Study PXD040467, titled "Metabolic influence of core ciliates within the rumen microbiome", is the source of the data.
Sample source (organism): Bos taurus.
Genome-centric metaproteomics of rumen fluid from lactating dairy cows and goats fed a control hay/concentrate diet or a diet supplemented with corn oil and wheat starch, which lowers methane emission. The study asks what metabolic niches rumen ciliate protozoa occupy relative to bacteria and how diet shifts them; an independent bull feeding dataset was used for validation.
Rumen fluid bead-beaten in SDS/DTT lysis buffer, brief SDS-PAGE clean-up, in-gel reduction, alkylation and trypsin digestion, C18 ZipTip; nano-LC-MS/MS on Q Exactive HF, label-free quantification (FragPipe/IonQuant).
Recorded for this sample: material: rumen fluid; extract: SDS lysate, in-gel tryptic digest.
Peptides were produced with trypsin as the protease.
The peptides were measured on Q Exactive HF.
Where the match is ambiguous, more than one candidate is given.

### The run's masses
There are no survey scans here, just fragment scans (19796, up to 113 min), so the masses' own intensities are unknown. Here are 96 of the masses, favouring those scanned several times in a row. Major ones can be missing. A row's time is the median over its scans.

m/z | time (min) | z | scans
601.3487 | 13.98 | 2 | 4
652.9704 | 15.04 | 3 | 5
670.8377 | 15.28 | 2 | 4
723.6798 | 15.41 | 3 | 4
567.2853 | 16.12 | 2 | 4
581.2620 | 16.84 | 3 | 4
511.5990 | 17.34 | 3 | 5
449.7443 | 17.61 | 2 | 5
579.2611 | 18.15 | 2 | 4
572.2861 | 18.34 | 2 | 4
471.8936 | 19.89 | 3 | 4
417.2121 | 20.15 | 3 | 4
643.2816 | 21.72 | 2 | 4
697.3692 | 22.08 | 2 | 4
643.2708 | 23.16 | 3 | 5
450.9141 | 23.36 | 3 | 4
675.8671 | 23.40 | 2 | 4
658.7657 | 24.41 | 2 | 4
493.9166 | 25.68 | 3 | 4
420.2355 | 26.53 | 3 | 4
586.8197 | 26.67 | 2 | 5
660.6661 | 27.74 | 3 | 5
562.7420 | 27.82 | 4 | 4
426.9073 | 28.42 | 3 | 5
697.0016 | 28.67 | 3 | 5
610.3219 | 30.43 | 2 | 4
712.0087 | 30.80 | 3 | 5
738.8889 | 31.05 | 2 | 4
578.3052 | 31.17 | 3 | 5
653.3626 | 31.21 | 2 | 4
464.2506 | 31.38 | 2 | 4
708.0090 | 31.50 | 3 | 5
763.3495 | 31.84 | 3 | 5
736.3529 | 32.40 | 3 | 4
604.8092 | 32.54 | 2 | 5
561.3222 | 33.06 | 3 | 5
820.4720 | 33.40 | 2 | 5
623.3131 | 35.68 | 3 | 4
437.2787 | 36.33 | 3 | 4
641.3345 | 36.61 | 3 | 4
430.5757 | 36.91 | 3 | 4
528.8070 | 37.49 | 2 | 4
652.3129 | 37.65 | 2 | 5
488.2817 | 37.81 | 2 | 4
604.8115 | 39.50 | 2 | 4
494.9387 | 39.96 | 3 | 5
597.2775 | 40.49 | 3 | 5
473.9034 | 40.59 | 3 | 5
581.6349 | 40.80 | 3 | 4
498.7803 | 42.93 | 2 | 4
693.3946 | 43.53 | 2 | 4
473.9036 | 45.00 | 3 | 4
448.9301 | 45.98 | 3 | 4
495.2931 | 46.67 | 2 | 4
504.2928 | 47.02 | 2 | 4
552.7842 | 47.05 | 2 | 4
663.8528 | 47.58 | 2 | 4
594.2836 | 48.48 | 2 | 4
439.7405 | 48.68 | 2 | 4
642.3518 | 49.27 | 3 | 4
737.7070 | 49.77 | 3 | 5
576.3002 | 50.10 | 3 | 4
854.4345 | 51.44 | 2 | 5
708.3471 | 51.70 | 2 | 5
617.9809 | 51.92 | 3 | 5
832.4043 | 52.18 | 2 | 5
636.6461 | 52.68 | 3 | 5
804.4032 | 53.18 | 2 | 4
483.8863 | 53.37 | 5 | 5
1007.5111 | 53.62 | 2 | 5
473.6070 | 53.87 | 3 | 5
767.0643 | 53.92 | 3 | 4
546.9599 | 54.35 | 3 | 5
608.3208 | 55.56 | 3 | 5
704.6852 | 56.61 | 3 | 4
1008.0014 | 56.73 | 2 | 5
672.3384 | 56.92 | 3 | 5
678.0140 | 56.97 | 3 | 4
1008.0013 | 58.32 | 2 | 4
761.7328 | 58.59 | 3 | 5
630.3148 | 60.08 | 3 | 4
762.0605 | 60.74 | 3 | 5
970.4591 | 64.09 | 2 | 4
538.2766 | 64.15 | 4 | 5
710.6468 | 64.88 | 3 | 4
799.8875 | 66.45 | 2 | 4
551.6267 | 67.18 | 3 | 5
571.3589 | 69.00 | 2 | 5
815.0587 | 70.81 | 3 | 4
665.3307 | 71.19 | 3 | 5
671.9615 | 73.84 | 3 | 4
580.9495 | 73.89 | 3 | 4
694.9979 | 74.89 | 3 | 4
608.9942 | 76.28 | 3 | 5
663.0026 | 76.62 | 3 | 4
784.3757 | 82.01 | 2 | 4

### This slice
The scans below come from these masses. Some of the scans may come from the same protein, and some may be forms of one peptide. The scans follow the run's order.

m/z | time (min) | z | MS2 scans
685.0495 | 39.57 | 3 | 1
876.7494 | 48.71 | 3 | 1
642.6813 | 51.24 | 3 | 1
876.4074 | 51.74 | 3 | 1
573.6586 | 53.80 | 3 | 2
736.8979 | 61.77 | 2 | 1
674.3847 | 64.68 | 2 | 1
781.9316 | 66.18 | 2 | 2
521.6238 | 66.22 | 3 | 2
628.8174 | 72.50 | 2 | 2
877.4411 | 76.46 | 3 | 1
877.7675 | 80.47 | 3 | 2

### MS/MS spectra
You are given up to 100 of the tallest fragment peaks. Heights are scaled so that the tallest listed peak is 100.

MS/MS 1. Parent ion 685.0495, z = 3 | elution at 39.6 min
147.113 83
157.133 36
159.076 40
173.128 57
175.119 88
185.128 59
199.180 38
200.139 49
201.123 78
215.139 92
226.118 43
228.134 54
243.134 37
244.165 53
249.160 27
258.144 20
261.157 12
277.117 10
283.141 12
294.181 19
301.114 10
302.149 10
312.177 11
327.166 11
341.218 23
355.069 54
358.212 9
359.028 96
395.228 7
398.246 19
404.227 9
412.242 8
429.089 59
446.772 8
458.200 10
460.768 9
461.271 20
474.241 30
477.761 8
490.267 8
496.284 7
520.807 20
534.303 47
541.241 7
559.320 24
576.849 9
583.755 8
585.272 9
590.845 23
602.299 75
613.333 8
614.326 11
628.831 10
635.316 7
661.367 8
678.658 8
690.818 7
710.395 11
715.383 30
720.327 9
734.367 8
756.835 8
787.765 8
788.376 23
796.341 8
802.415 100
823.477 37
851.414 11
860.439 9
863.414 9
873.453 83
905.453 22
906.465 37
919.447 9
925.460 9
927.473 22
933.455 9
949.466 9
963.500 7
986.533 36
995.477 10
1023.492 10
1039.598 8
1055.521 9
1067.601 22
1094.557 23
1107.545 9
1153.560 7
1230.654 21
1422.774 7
Peak identities:
175.119: y1
200.139: b2
358.212: LPF internal
412.242: b7^2
460.768: b8^2
474.241: y4
534.303: b9^2
585.272: y5-17
590.845: b10^2
602.299: y5
661.367: b12-17^2
710.395: b6
715.383: y6
802.415: y7
823.477: b7
873.453: y8
986.533: y9
1039.598: a9
1067.601: b9
1230.654: y11
Possible sequences:
* KARPQELPFLASIQNQGR: high
Protein: Azurocidin (AZU1, A0AAA9RU90)

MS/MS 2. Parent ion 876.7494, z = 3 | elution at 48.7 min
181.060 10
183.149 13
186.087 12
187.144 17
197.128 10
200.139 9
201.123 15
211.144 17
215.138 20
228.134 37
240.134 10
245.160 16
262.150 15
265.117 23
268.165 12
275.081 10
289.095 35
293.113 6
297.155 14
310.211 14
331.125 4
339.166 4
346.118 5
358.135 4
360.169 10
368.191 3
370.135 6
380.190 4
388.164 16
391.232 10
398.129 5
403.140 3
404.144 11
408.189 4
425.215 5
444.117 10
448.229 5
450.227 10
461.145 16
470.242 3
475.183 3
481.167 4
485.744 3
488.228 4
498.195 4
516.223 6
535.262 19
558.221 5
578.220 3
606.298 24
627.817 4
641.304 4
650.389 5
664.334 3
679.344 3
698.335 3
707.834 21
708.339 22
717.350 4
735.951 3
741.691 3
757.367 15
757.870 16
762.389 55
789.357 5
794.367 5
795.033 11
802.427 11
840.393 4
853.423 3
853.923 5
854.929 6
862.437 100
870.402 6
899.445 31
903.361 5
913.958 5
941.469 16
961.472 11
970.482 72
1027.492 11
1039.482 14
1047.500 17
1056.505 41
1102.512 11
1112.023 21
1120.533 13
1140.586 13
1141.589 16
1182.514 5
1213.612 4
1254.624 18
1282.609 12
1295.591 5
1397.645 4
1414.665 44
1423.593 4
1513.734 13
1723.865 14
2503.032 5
Peak identities:
183.149: PL-28 internal
186.087: QG internal
200.139: a3
211.144: PL internal
228.134: b3
262.150: y2
275.081: C[Carbamidomethyl]N internal
289.095: C[Carbamidomethyl]Q internal
310.211: PLV internal
331.125: DGGT internal
346.118: C[Carbamidomethyl]QG internal
358.135: QGDG internal
360.169: a4
388.164: b4
448.229: y3
450.227: y8^2
461.145: C[Carbamidomethyl]QGD internal
470.242: PLVC[Carbamidomethyl] internal
485.744: y9^2
488.228: a5
516.223: b5
535.262: y4
606.298: y5
627.817: y12^2
641.304: PLVC[Carbamidomethyl]NG internal
707.834: y13^2
708.339: y13^2 M+1
757.367: y14^2
757.870: y14^2 M+1
762.389: y7
853.423: y16-18^2
853.923: y16-17^2
862.437: y16^2
870.402: parent-17^3
899.445: y8
903.361: b10
941.469: y18^2
961.472: y19-17^2
970.482: y9
1027.492: y20^2
1047.500: y21-17^2
1140.586: y11
1141.589: y11 M+1
1254.624: y12
1397.645: y13-17
1414.665: y13
1513.734: y14
1723.865: y16
Possible sequences:
* GGIC[Carbamidomethyl]QGDGGTPLVC[Carbamidomethyl]NGLAHGVASWSR with an M+2 precursor: high
Protein: Azurocidin (AZU1, A0AAA9RU90)

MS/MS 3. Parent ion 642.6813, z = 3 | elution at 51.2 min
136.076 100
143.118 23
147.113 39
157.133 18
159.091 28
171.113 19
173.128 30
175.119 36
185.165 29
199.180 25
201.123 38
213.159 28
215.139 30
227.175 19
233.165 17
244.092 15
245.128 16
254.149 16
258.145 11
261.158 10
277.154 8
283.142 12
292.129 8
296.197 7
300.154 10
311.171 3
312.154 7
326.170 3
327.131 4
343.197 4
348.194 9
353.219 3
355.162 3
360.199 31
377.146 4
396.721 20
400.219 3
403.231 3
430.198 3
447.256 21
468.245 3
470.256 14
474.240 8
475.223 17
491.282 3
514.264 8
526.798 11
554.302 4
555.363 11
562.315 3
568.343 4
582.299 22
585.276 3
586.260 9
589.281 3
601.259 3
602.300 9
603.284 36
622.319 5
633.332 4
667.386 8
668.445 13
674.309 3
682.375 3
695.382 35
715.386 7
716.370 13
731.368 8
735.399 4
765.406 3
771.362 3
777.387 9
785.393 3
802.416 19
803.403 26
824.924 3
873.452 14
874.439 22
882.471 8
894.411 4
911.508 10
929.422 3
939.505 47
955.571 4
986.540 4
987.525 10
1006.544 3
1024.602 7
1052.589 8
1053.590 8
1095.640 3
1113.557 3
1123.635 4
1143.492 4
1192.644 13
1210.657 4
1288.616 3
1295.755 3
Peak identities:
175.119: y1
283.142: b5-17^2
348.194: b6^2
355.162: PQE internal
360.199: y3
396.721: b7^2
400.219: ASIQ internal
468.245: PQEL internal
470.256: b8^2
475.223: y4
526.798: b9^2
554.302: a5
562.315: b10^2
582.299: b5
586.260: y5-17
603.284: y5
667.386: a6
695.382: b6
716.370: y6
785.393: y7-18
803.403: y7
874.439: y8
911.508: a8
939.505: b8
987.525: y9
1052.589: b9
1053.590: b9 M+1
1123.635: b10
1192.644: b11-18
1210.657: b11
Possible sequences:
* ARPQELPFLASIQN[Deamidated]QGR: medium
* ARPQELPFLASIQ[Deamidated]NQGR: very low
Protein: Azurocidin (AZU1, A0AAA9RU90)

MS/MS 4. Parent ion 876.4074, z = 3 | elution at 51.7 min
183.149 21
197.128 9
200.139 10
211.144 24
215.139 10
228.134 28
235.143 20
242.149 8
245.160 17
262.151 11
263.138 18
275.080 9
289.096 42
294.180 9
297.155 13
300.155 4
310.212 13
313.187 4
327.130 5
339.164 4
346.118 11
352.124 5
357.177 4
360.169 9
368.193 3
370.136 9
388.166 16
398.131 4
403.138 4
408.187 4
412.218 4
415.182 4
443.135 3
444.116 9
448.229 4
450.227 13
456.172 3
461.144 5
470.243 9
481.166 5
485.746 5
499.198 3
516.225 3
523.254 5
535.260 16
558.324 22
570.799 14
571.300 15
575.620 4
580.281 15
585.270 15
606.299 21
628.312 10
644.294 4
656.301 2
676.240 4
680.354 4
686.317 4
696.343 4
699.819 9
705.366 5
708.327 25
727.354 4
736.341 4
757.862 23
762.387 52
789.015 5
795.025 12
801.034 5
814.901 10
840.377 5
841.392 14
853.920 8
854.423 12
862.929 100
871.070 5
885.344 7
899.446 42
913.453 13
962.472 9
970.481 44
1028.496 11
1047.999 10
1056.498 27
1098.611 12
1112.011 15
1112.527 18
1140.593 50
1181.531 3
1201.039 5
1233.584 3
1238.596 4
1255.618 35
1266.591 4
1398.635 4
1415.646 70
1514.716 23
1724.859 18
Peak identities:
183.149: PL-28 internal
200.139: a3
211.144: PL internal
228.134: b3
242.149: GLA internal
262.151: y2
289.096: C[Carbamidomethyl]Q internal
310.212: PLV internal
346.118: C[Carbamidomethyl]QG internal
357.177: N[Deamidated]GLA internal
360.169: a4
388.166: b4
448.229: y3
450.227: y8^2
461.144: C[Carbamidomethyl]QGD internal
470.243: PLVC[Carbamidomethyl] internal
485.746: y9^2
499.198: b5-17
516.225: b5
535.260: y4
570.799: y11^2
571.300: y11^2 M+1
585.270: PLVC[Carbamidomethyl]N[Deamidated] internal
606.299: y5
628.312: y12^2
699.819: y13-17^2
705.366: y6
708.327: y13^2
757.862: y14^2
762.387: y7
853.920: y16-18^2
854.423: y16-17^2
862.929: y16^2
885.344: b10-18
899.446: y8
913.453: y17^2
970.481: y9
1056.498: y21^2
1112.011: y22-17^2
1140.593: y11
1238.596: y12-17
1255.618: y12
1415.646: y13
1514.716: y14
1724.859: y16
Possible sequences:
* GGIC[Carbamidomethyl]QGDGGTPLVC[Carbamidomethyl]N[Deamidated]GLAHGVASWSR: high
Protein: Azurocidin (AZU1, A0AAA9RU90)

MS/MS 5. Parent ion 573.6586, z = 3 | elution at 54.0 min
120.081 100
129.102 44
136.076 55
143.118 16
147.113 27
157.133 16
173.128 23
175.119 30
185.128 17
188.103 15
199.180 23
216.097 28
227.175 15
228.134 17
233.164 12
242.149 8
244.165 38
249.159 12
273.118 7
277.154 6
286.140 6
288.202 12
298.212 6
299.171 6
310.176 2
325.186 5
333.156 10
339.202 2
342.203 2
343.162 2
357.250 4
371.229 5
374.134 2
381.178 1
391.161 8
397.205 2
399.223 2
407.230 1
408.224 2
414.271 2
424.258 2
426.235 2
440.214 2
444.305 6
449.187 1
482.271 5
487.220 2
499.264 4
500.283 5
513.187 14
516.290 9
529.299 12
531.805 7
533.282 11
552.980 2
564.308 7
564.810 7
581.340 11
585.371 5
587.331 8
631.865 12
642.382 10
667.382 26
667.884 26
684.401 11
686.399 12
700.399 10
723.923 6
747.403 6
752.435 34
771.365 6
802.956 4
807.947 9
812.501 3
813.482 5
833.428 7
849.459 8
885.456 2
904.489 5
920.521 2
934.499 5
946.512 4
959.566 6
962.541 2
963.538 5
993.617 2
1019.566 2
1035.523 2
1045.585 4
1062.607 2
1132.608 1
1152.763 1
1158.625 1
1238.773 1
Peak identities:
136.076: Y immonium
175.119: y1
188.103: a2
216.097: b2
242.149: GIA internal
273.118: b3
371.229: ATVV internal
440.214: b5-17
444.305: y3
482.271: y8^2
531.805: y9^2
581.340: y10^2
631.865: y11^2
667.382: y12^2
667.884: y12^2 M+1
723.923: y13^2
752.435: y14^2
802.956: y15^2
833.428: y7-17
946.512: y8-17
963.538: y8
1045.585: y9-17
1062.607: y9
Possible sequences:
* NTGIATVVLGAYDLRR: high
Protein: Azurocidin (AZU1, A0AAA9RU90)

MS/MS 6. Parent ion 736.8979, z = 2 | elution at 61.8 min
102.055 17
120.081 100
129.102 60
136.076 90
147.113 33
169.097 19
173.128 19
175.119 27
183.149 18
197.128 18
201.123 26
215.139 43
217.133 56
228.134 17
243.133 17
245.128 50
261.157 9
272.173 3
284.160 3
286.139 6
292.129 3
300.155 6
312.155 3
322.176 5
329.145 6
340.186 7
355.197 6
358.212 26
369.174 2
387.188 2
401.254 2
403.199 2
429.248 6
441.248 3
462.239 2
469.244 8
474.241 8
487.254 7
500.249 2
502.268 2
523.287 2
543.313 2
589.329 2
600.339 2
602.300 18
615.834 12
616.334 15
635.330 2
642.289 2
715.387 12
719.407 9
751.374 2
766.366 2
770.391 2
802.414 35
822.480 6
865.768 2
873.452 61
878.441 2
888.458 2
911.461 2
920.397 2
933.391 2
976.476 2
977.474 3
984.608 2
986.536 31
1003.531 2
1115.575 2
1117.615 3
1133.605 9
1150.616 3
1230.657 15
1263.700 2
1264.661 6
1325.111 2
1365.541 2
Compared with scan 1, the neutral mass is about 580.35 Da lighter. Shared peaks include that scan's y1, y4, y5, y6, y7, y8, y9 and y11. Moved by the same mass: that scan's b7 to 243.133 (b2 here), b9 to 487.254 (b4 here).
Peak identities:
102.055: a1
120.081: F immonium
173.128: SI-28 internal
175.119: y1
201.123: SI internal
215.139: a2
217.133: PF-28 internal
243.133: b2
245.128: PF internal
261.157: FL internal
322.176: b3-18
340.186: b3
358.212: LPF internal
429.248: PFLA internal
469.244: b4-18
474.241: y4
487.254: b4
600.339: b5
602.300: y5
615.834: y11^2
616.334: y11^2 M+1
715.387: y6
802.414: y7
873.452: y8
986.536: y9
1133.605: y10
1230.657: y11
Possible sequences:
* ELPFLASIQNQGR: high
Protein: Azurocidin (AZU1, A0AAA9RU90)

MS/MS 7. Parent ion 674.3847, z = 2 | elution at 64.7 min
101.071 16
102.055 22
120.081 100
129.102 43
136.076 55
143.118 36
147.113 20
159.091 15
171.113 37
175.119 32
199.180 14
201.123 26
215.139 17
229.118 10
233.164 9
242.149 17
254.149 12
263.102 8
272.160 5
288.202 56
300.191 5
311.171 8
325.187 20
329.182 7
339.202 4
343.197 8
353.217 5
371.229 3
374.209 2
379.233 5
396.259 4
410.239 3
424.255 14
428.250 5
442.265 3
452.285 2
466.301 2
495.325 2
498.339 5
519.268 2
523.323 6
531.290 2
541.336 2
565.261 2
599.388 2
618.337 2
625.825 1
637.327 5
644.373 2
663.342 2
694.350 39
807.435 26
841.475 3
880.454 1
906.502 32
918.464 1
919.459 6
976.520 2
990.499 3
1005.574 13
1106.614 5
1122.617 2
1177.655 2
Peak identities:
136.076: Y immonium
143.118: a2
171.113: b2
175.119: y1
201.123: TV internal
229.118: DL internal
242.149: b3
254.149: ATV-18 internal
272.160: ATV internal
288.202: y2
300.191: TVV internal
325.187: b4-18
343.197: b4
371.229: ATVV internal
424.255: b5-18
442.265: b5
523.323: b6-18
541.336: b6
637.327: y5
694.350: y6
807.435: y7
906.502: y8
1005.574: y9
1106.614: y10
1177.655: y11
Possible sequences:
* GIATVVLGAYDLR: high
Protein: Azurocidin (AZU1, A0AAA9RU90)

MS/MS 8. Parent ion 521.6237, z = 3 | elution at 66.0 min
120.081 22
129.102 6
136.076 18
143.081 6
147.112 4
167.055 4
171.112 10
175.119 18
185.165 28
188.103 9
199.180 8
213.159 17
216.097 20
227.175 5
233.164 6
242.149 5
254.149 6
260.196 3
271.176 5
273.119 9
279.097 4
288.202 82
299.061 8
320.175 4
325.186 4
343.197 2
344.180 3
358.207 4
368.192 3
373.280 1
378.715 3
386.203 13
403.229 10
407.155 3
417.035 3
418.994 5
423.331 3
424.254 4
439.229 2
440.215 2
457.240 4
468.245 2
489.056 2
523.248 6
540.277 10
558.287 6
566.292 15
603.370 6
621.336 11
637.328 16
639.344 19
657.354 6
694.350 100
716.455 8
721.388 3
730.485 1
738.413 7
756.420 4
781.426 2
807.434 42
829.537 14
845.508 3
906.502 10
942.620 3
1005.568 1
Compared with scan 5, this peptide measures about 156.10 Da lighter. Shared peaks include that scan's b2, b3 and y1. Shifted by that mass: scan 5's y3 to 288.202 (y2 here), y8 to 807.434 (y7 here), y9 to 906.502 (y8 here).
Peak identities:
136.076: Y immonium
171.112: GI internal
175.119: y1
185.165: VL-28 internal
188.103: a2
213.159: VL internal
216.097: b2
242.149: GIA internal
271.176: y2-17
273.119: b3
279.097: YD internal
288.202: y2
343.197: TGIA internal
358.207: a4
368.192: b4-18
386.203: b4
403.229: y3
407.155: GAYD internal
439.229: b5-18
440.215: b5-17
457.240: b5
540.277: b6-18
558.287: b6
566.292: y4
637.328: y5
639.344: b7-18
657.354: b7
694.350: y6
738.413: b8-18
756.420: b8
807.434: y7
906.502: y8
1005.568: y9
Possible sequences:
* NTGIATVVLGAYDLR: high
Protein: Azurocidin (AZU1, A0AAA9RU90)

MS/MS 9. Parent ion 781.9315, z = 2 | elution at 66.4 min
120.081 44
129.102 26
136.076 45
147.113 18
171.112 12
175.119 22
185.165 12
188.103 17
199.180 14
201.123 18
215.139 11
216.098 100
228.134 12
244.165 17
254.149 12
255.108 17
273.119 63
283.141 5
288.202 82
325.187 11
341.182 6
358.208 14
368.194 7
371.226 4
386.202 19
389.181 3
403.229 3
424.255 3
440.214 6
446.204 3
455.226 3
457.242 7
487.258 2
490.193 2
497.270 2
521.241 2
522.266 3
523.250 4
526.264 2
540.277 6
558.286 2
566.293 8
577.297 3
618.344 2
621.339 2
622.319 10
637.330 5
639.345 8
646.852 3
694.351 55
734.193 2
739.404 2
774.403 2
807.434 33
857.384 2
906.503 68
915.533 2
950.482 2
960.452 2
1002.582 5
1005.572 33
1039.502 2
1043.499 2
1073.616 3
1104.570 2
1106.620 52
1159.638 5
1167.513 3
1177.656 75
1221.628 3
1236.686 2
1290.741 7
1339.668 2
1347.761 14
The same neutral mass as scan 8, at another charge and at about the same time. Recurring here: that scan's y2, y3, y4, y5, y6, y7, y8 and y9.
Peak identities:
136.076: Y immonium
171.112: GI internal
175.119: y1
188.103: a2
201.123: TV internal
216.098: b2
255.108: b3-18
273.119: b3
288.202: y2
358.208: a4
368.194: b4-18
371.226: ATVV internal
386.202: b4
403.229: y3
440.214: b5-17
457.242: b5
540.277: b6-18
558.286: b6
566.293: y4
637.330: y5
639.345: b7-18
694.351: y6
739.404: b8-17
807.434: y7
906.503: y8
1005.572: y9
1106.620: y10
1159.638: y11-18
1177.656: y11
1290.741: y12
1347.761: y13
Possible sequences:
* NTGIATVVLGAYDLR: high
Protein: Azurocidin (AZU1, A0AAA9RU90)

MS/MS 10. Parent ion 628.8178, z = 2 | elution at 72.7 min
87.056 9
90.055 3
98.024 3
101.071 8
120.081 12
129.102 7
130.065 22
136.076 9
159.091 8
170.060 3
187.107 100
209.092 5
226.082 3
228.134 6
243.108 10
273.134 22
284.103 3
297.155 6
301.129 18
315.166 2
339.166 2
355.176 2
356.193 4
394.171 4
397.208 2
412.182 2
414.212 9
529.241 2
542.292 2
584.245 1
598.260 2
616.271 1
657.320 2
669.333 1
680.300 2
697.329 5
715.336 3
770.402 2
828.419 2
Peak identities:
87.056: a1
90.055: y1
101.071: Q immonium
159.091: W immonium
187.107: y2
228.134: IN internal
243.108: NQ internal
273.134: a2
284.103: b2-17
297.155: y3-18
301.129: b2
315.166: y3
356.193: INQ internal
412.182: y4-17
414.212: b3
529.241: b4
542.292: y5
598.260: b5-18
616.271: b5
697.329: b6-18
715.336: b6
828.419: b7
Possible sequences:
* NWIDSVINQPA: high
Protein: Azurocidin (AZU1, A0AAA9RU90)

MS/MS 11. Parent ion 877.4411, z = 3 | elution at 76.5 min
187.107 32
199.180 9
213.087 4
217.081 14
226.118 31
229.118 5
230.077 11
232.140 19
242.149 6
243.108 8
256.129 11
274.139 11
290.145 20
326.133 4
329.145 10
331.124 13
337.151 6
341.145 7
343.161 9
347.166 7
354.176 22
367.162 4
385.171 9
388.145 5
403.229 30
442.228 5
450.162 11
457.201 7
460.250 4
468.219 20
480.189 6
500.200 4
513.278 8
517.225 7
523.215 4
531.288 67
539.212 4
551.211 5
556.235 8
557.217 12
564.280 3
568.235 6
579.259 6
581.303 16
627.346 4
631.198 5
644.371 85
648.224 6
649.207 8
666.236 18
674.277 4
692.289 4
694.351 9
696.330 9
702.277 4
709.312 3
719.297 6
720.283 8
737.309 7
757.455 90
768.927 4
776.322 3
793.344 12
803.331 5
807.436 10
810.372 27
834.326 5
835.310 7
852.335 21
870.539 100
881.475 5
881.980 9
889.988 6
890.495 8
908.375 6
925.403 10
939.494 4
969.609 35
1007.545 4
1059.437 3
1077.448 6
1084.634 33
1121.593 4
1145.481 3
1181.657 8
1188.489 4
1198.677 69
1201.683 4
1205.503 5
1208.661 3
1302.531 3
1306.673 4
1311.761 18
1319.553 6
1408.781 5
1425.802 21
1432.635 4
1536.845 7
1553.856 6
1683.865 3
Peak identities:
187.107: b2
213.087: DP internal
217.081: SE internal
226.118: PQ internal
229.118: LD internal
230.077: ND internal
242.149: LQ internal
243.108: QN internal
256.129: b3-18
274.139: b3
290.145: y2
329.145: NDV internal
331.124: SEN internal
341.145: DPQ internal
343.161: LND internal
354.176: PQQ internal
385.171: b4-18
388.145: SENG internal
403.229: y3
442.228: LNDV internal
450.162: NGYD internal
457.201: NLND internal
468.219: PQQN internal
500.200: b5-17
513.278: y4-18
517.225: b5
531.288: y4
556.235: b6-18
557.217: b6-17
581.303: PQQNL internal
627.346: y5-17
644.371: y5
709.312: a7
719.297: b7-18
720.283: b7-17
737.309: b7
757.455: y6
768.927: y13-17^2
834.326: b8-18
835.310: b8-17
852.335: b8
870.539: y7
881.475: y15-17^2
881.980: y15-17^2 M+1
889.988: y15^2
890.495: y15^2 M+1
969.609: y8
1059.437: b10-18
1077.448: b10
1084.634: y9
1181.657: y10-17
1198.677: y10
1205.503: b11
1302.531: b12-17
1311.761: y11
1319.553: b12
1408.781: y12-17
1425.802: y12
1432.635: b13
1536.845: y13-17
1553.856: y13
Possible sequences:
* SVSENGYDPQQNLNDVLLLQLDR: high
Protein: Azurocidin (AZU1, A0AAA9RU90)

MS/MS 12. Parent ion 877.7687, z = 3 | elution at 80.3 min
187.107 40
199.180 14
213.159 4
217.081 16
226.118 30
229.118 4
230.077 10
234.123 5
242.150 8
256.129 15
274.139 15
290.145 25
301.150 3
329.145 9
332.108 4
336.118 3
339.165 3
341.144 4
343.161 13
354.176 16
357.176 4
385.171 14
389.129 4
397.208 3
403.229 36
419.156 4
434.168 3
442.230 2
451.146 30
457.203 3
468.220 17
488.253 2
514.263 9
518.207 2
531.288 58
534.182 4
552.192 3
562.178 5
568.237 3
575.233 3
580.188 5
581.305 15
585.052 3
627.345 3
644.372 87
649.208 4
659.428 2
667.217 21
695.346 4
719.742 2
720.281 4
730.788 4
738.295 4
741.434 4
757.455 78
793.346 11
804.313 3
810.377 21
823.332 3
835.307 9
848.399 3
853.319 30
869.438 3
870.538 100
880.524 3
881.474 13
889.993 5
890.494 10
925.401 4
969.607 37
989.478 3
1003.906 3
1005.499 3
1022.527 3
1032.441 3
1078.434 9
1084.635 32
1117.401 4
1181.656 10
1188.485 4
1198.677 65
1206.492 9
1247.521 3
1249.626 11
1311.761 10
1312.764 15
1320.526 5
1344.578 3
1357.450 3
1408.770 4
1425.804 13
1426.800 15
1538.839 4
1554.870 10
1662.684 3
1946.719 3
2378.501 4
Compared with scan 11, the neutral mass is about 0.98 Da heavier. Shared peaks include scan 11's y6, y7, y8, y9, y10, y11, y12 and y15^2. Moved by the same mass: that scan's b5 to 518.207, b7 to 738.295, b8 to 853.319, b10 to 1078.434, b11 to 1206.492.
Peak identities:
187.107: b2
213.159: VL internal
217.081: SE internal
226.118: PQ internal
229.118: LD internal
230.077: ND internal
242.150: LQ internal
256.129: b3-18
274.139: b3
290.145: y2
329.145: NDV internal
332.108: SEN[Deamidated] internal
336.118: N[Deamidated]GY internal
341.144: DPQ internal
343.161: LND internal
354.176: PQQ internal
357.176: QLD internal
385.171: b4-18
389.129: SEN[Deamidated]G internal
403.229: y3
442.230: LNDV internal
451.146: N[Deamidated]GYD internal
457.203: NLND internal
468.220: PQQN internal
514.263: y4-17
518.207: b5
531.288: y4
575.233: b6
581.305: PQQNL internal
627.345: y5-17
644.372: y5
695.346: PQQNLN internal
720.281: b7-18
738.295: b7
757.455: y6
835.307: b8-18
853.319: b8
870.538: y7
881.474: y15-17^2
889.993: y15^2
890.494: y15^2 M+1
969.607: y8
1078.434: b10
1084.635: y9
1181.656: y10-17
1188.485: b11-18
1198.677: y10
1206.492: b11
1311.761: y11
1312.764: y11 M+1
1320.526: b12
1408.770: y12-17
1425.804: y12
1426.800: y12 M+1
1662.684: b15
Possible sequences:
* SVSEN[Deamidated]GYDPQQNLNDVLLLQLDR: high
Protein: Azurocidin (AZU1, A0AAA9RU90)

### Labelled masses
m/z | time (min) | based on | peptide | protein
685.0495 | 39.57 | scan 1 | KARPQELPFLASIQNQGR | AZU1
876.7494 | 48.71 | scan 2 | GGIC[Carbamidomethyl]QGDGGTPLVC[Carbamidomethyl]NGLAHGVASWSR with an M+2 precursor | AZU1
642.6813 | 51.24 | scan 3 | ARPQELPFLASIQN[Deamidated]QGR (site uncertain) | AZU1
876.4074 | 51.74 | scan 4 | GGIC[Carbamidomethyl]QGDGGTPLVC[Carbamidomethyl]N[Deamidated]GLAHGVASWSR | AZU1
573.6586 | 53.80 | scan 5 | NTGIATVVLGAYDLRR | AZU1
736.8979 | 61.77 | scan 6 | ELPFLASIQNQGR | AZU1
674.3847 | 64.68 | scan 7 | GIATVVLGAYDLR | AZU1
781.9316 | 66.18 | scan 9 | NTGIATVVLGAYDLR | AZU1
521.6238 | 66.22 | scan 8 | NTGIATVVLGAYDLR | AZU1
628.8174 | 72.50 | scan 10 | NWIDSVINQPA | AZU1
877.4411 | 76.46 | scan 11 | SVSENGYDPQQNLNDVLLLQLDR | AZU1
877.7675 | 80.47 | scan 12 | SVSEN[Deamidated]GYDPQQNLNDVLLLQLDR | AZU1

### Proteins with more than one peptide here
- Scans 1, 2, 3, 4, 5, 6, 7, 8, 9, 10, 11 and 12: 9 peptides of Azurocidin (AZU1, A0AAA9RU90). These scans cover residues 238-255, 279-294, 306-328, 399-424 and 442-452 of its 452 residues.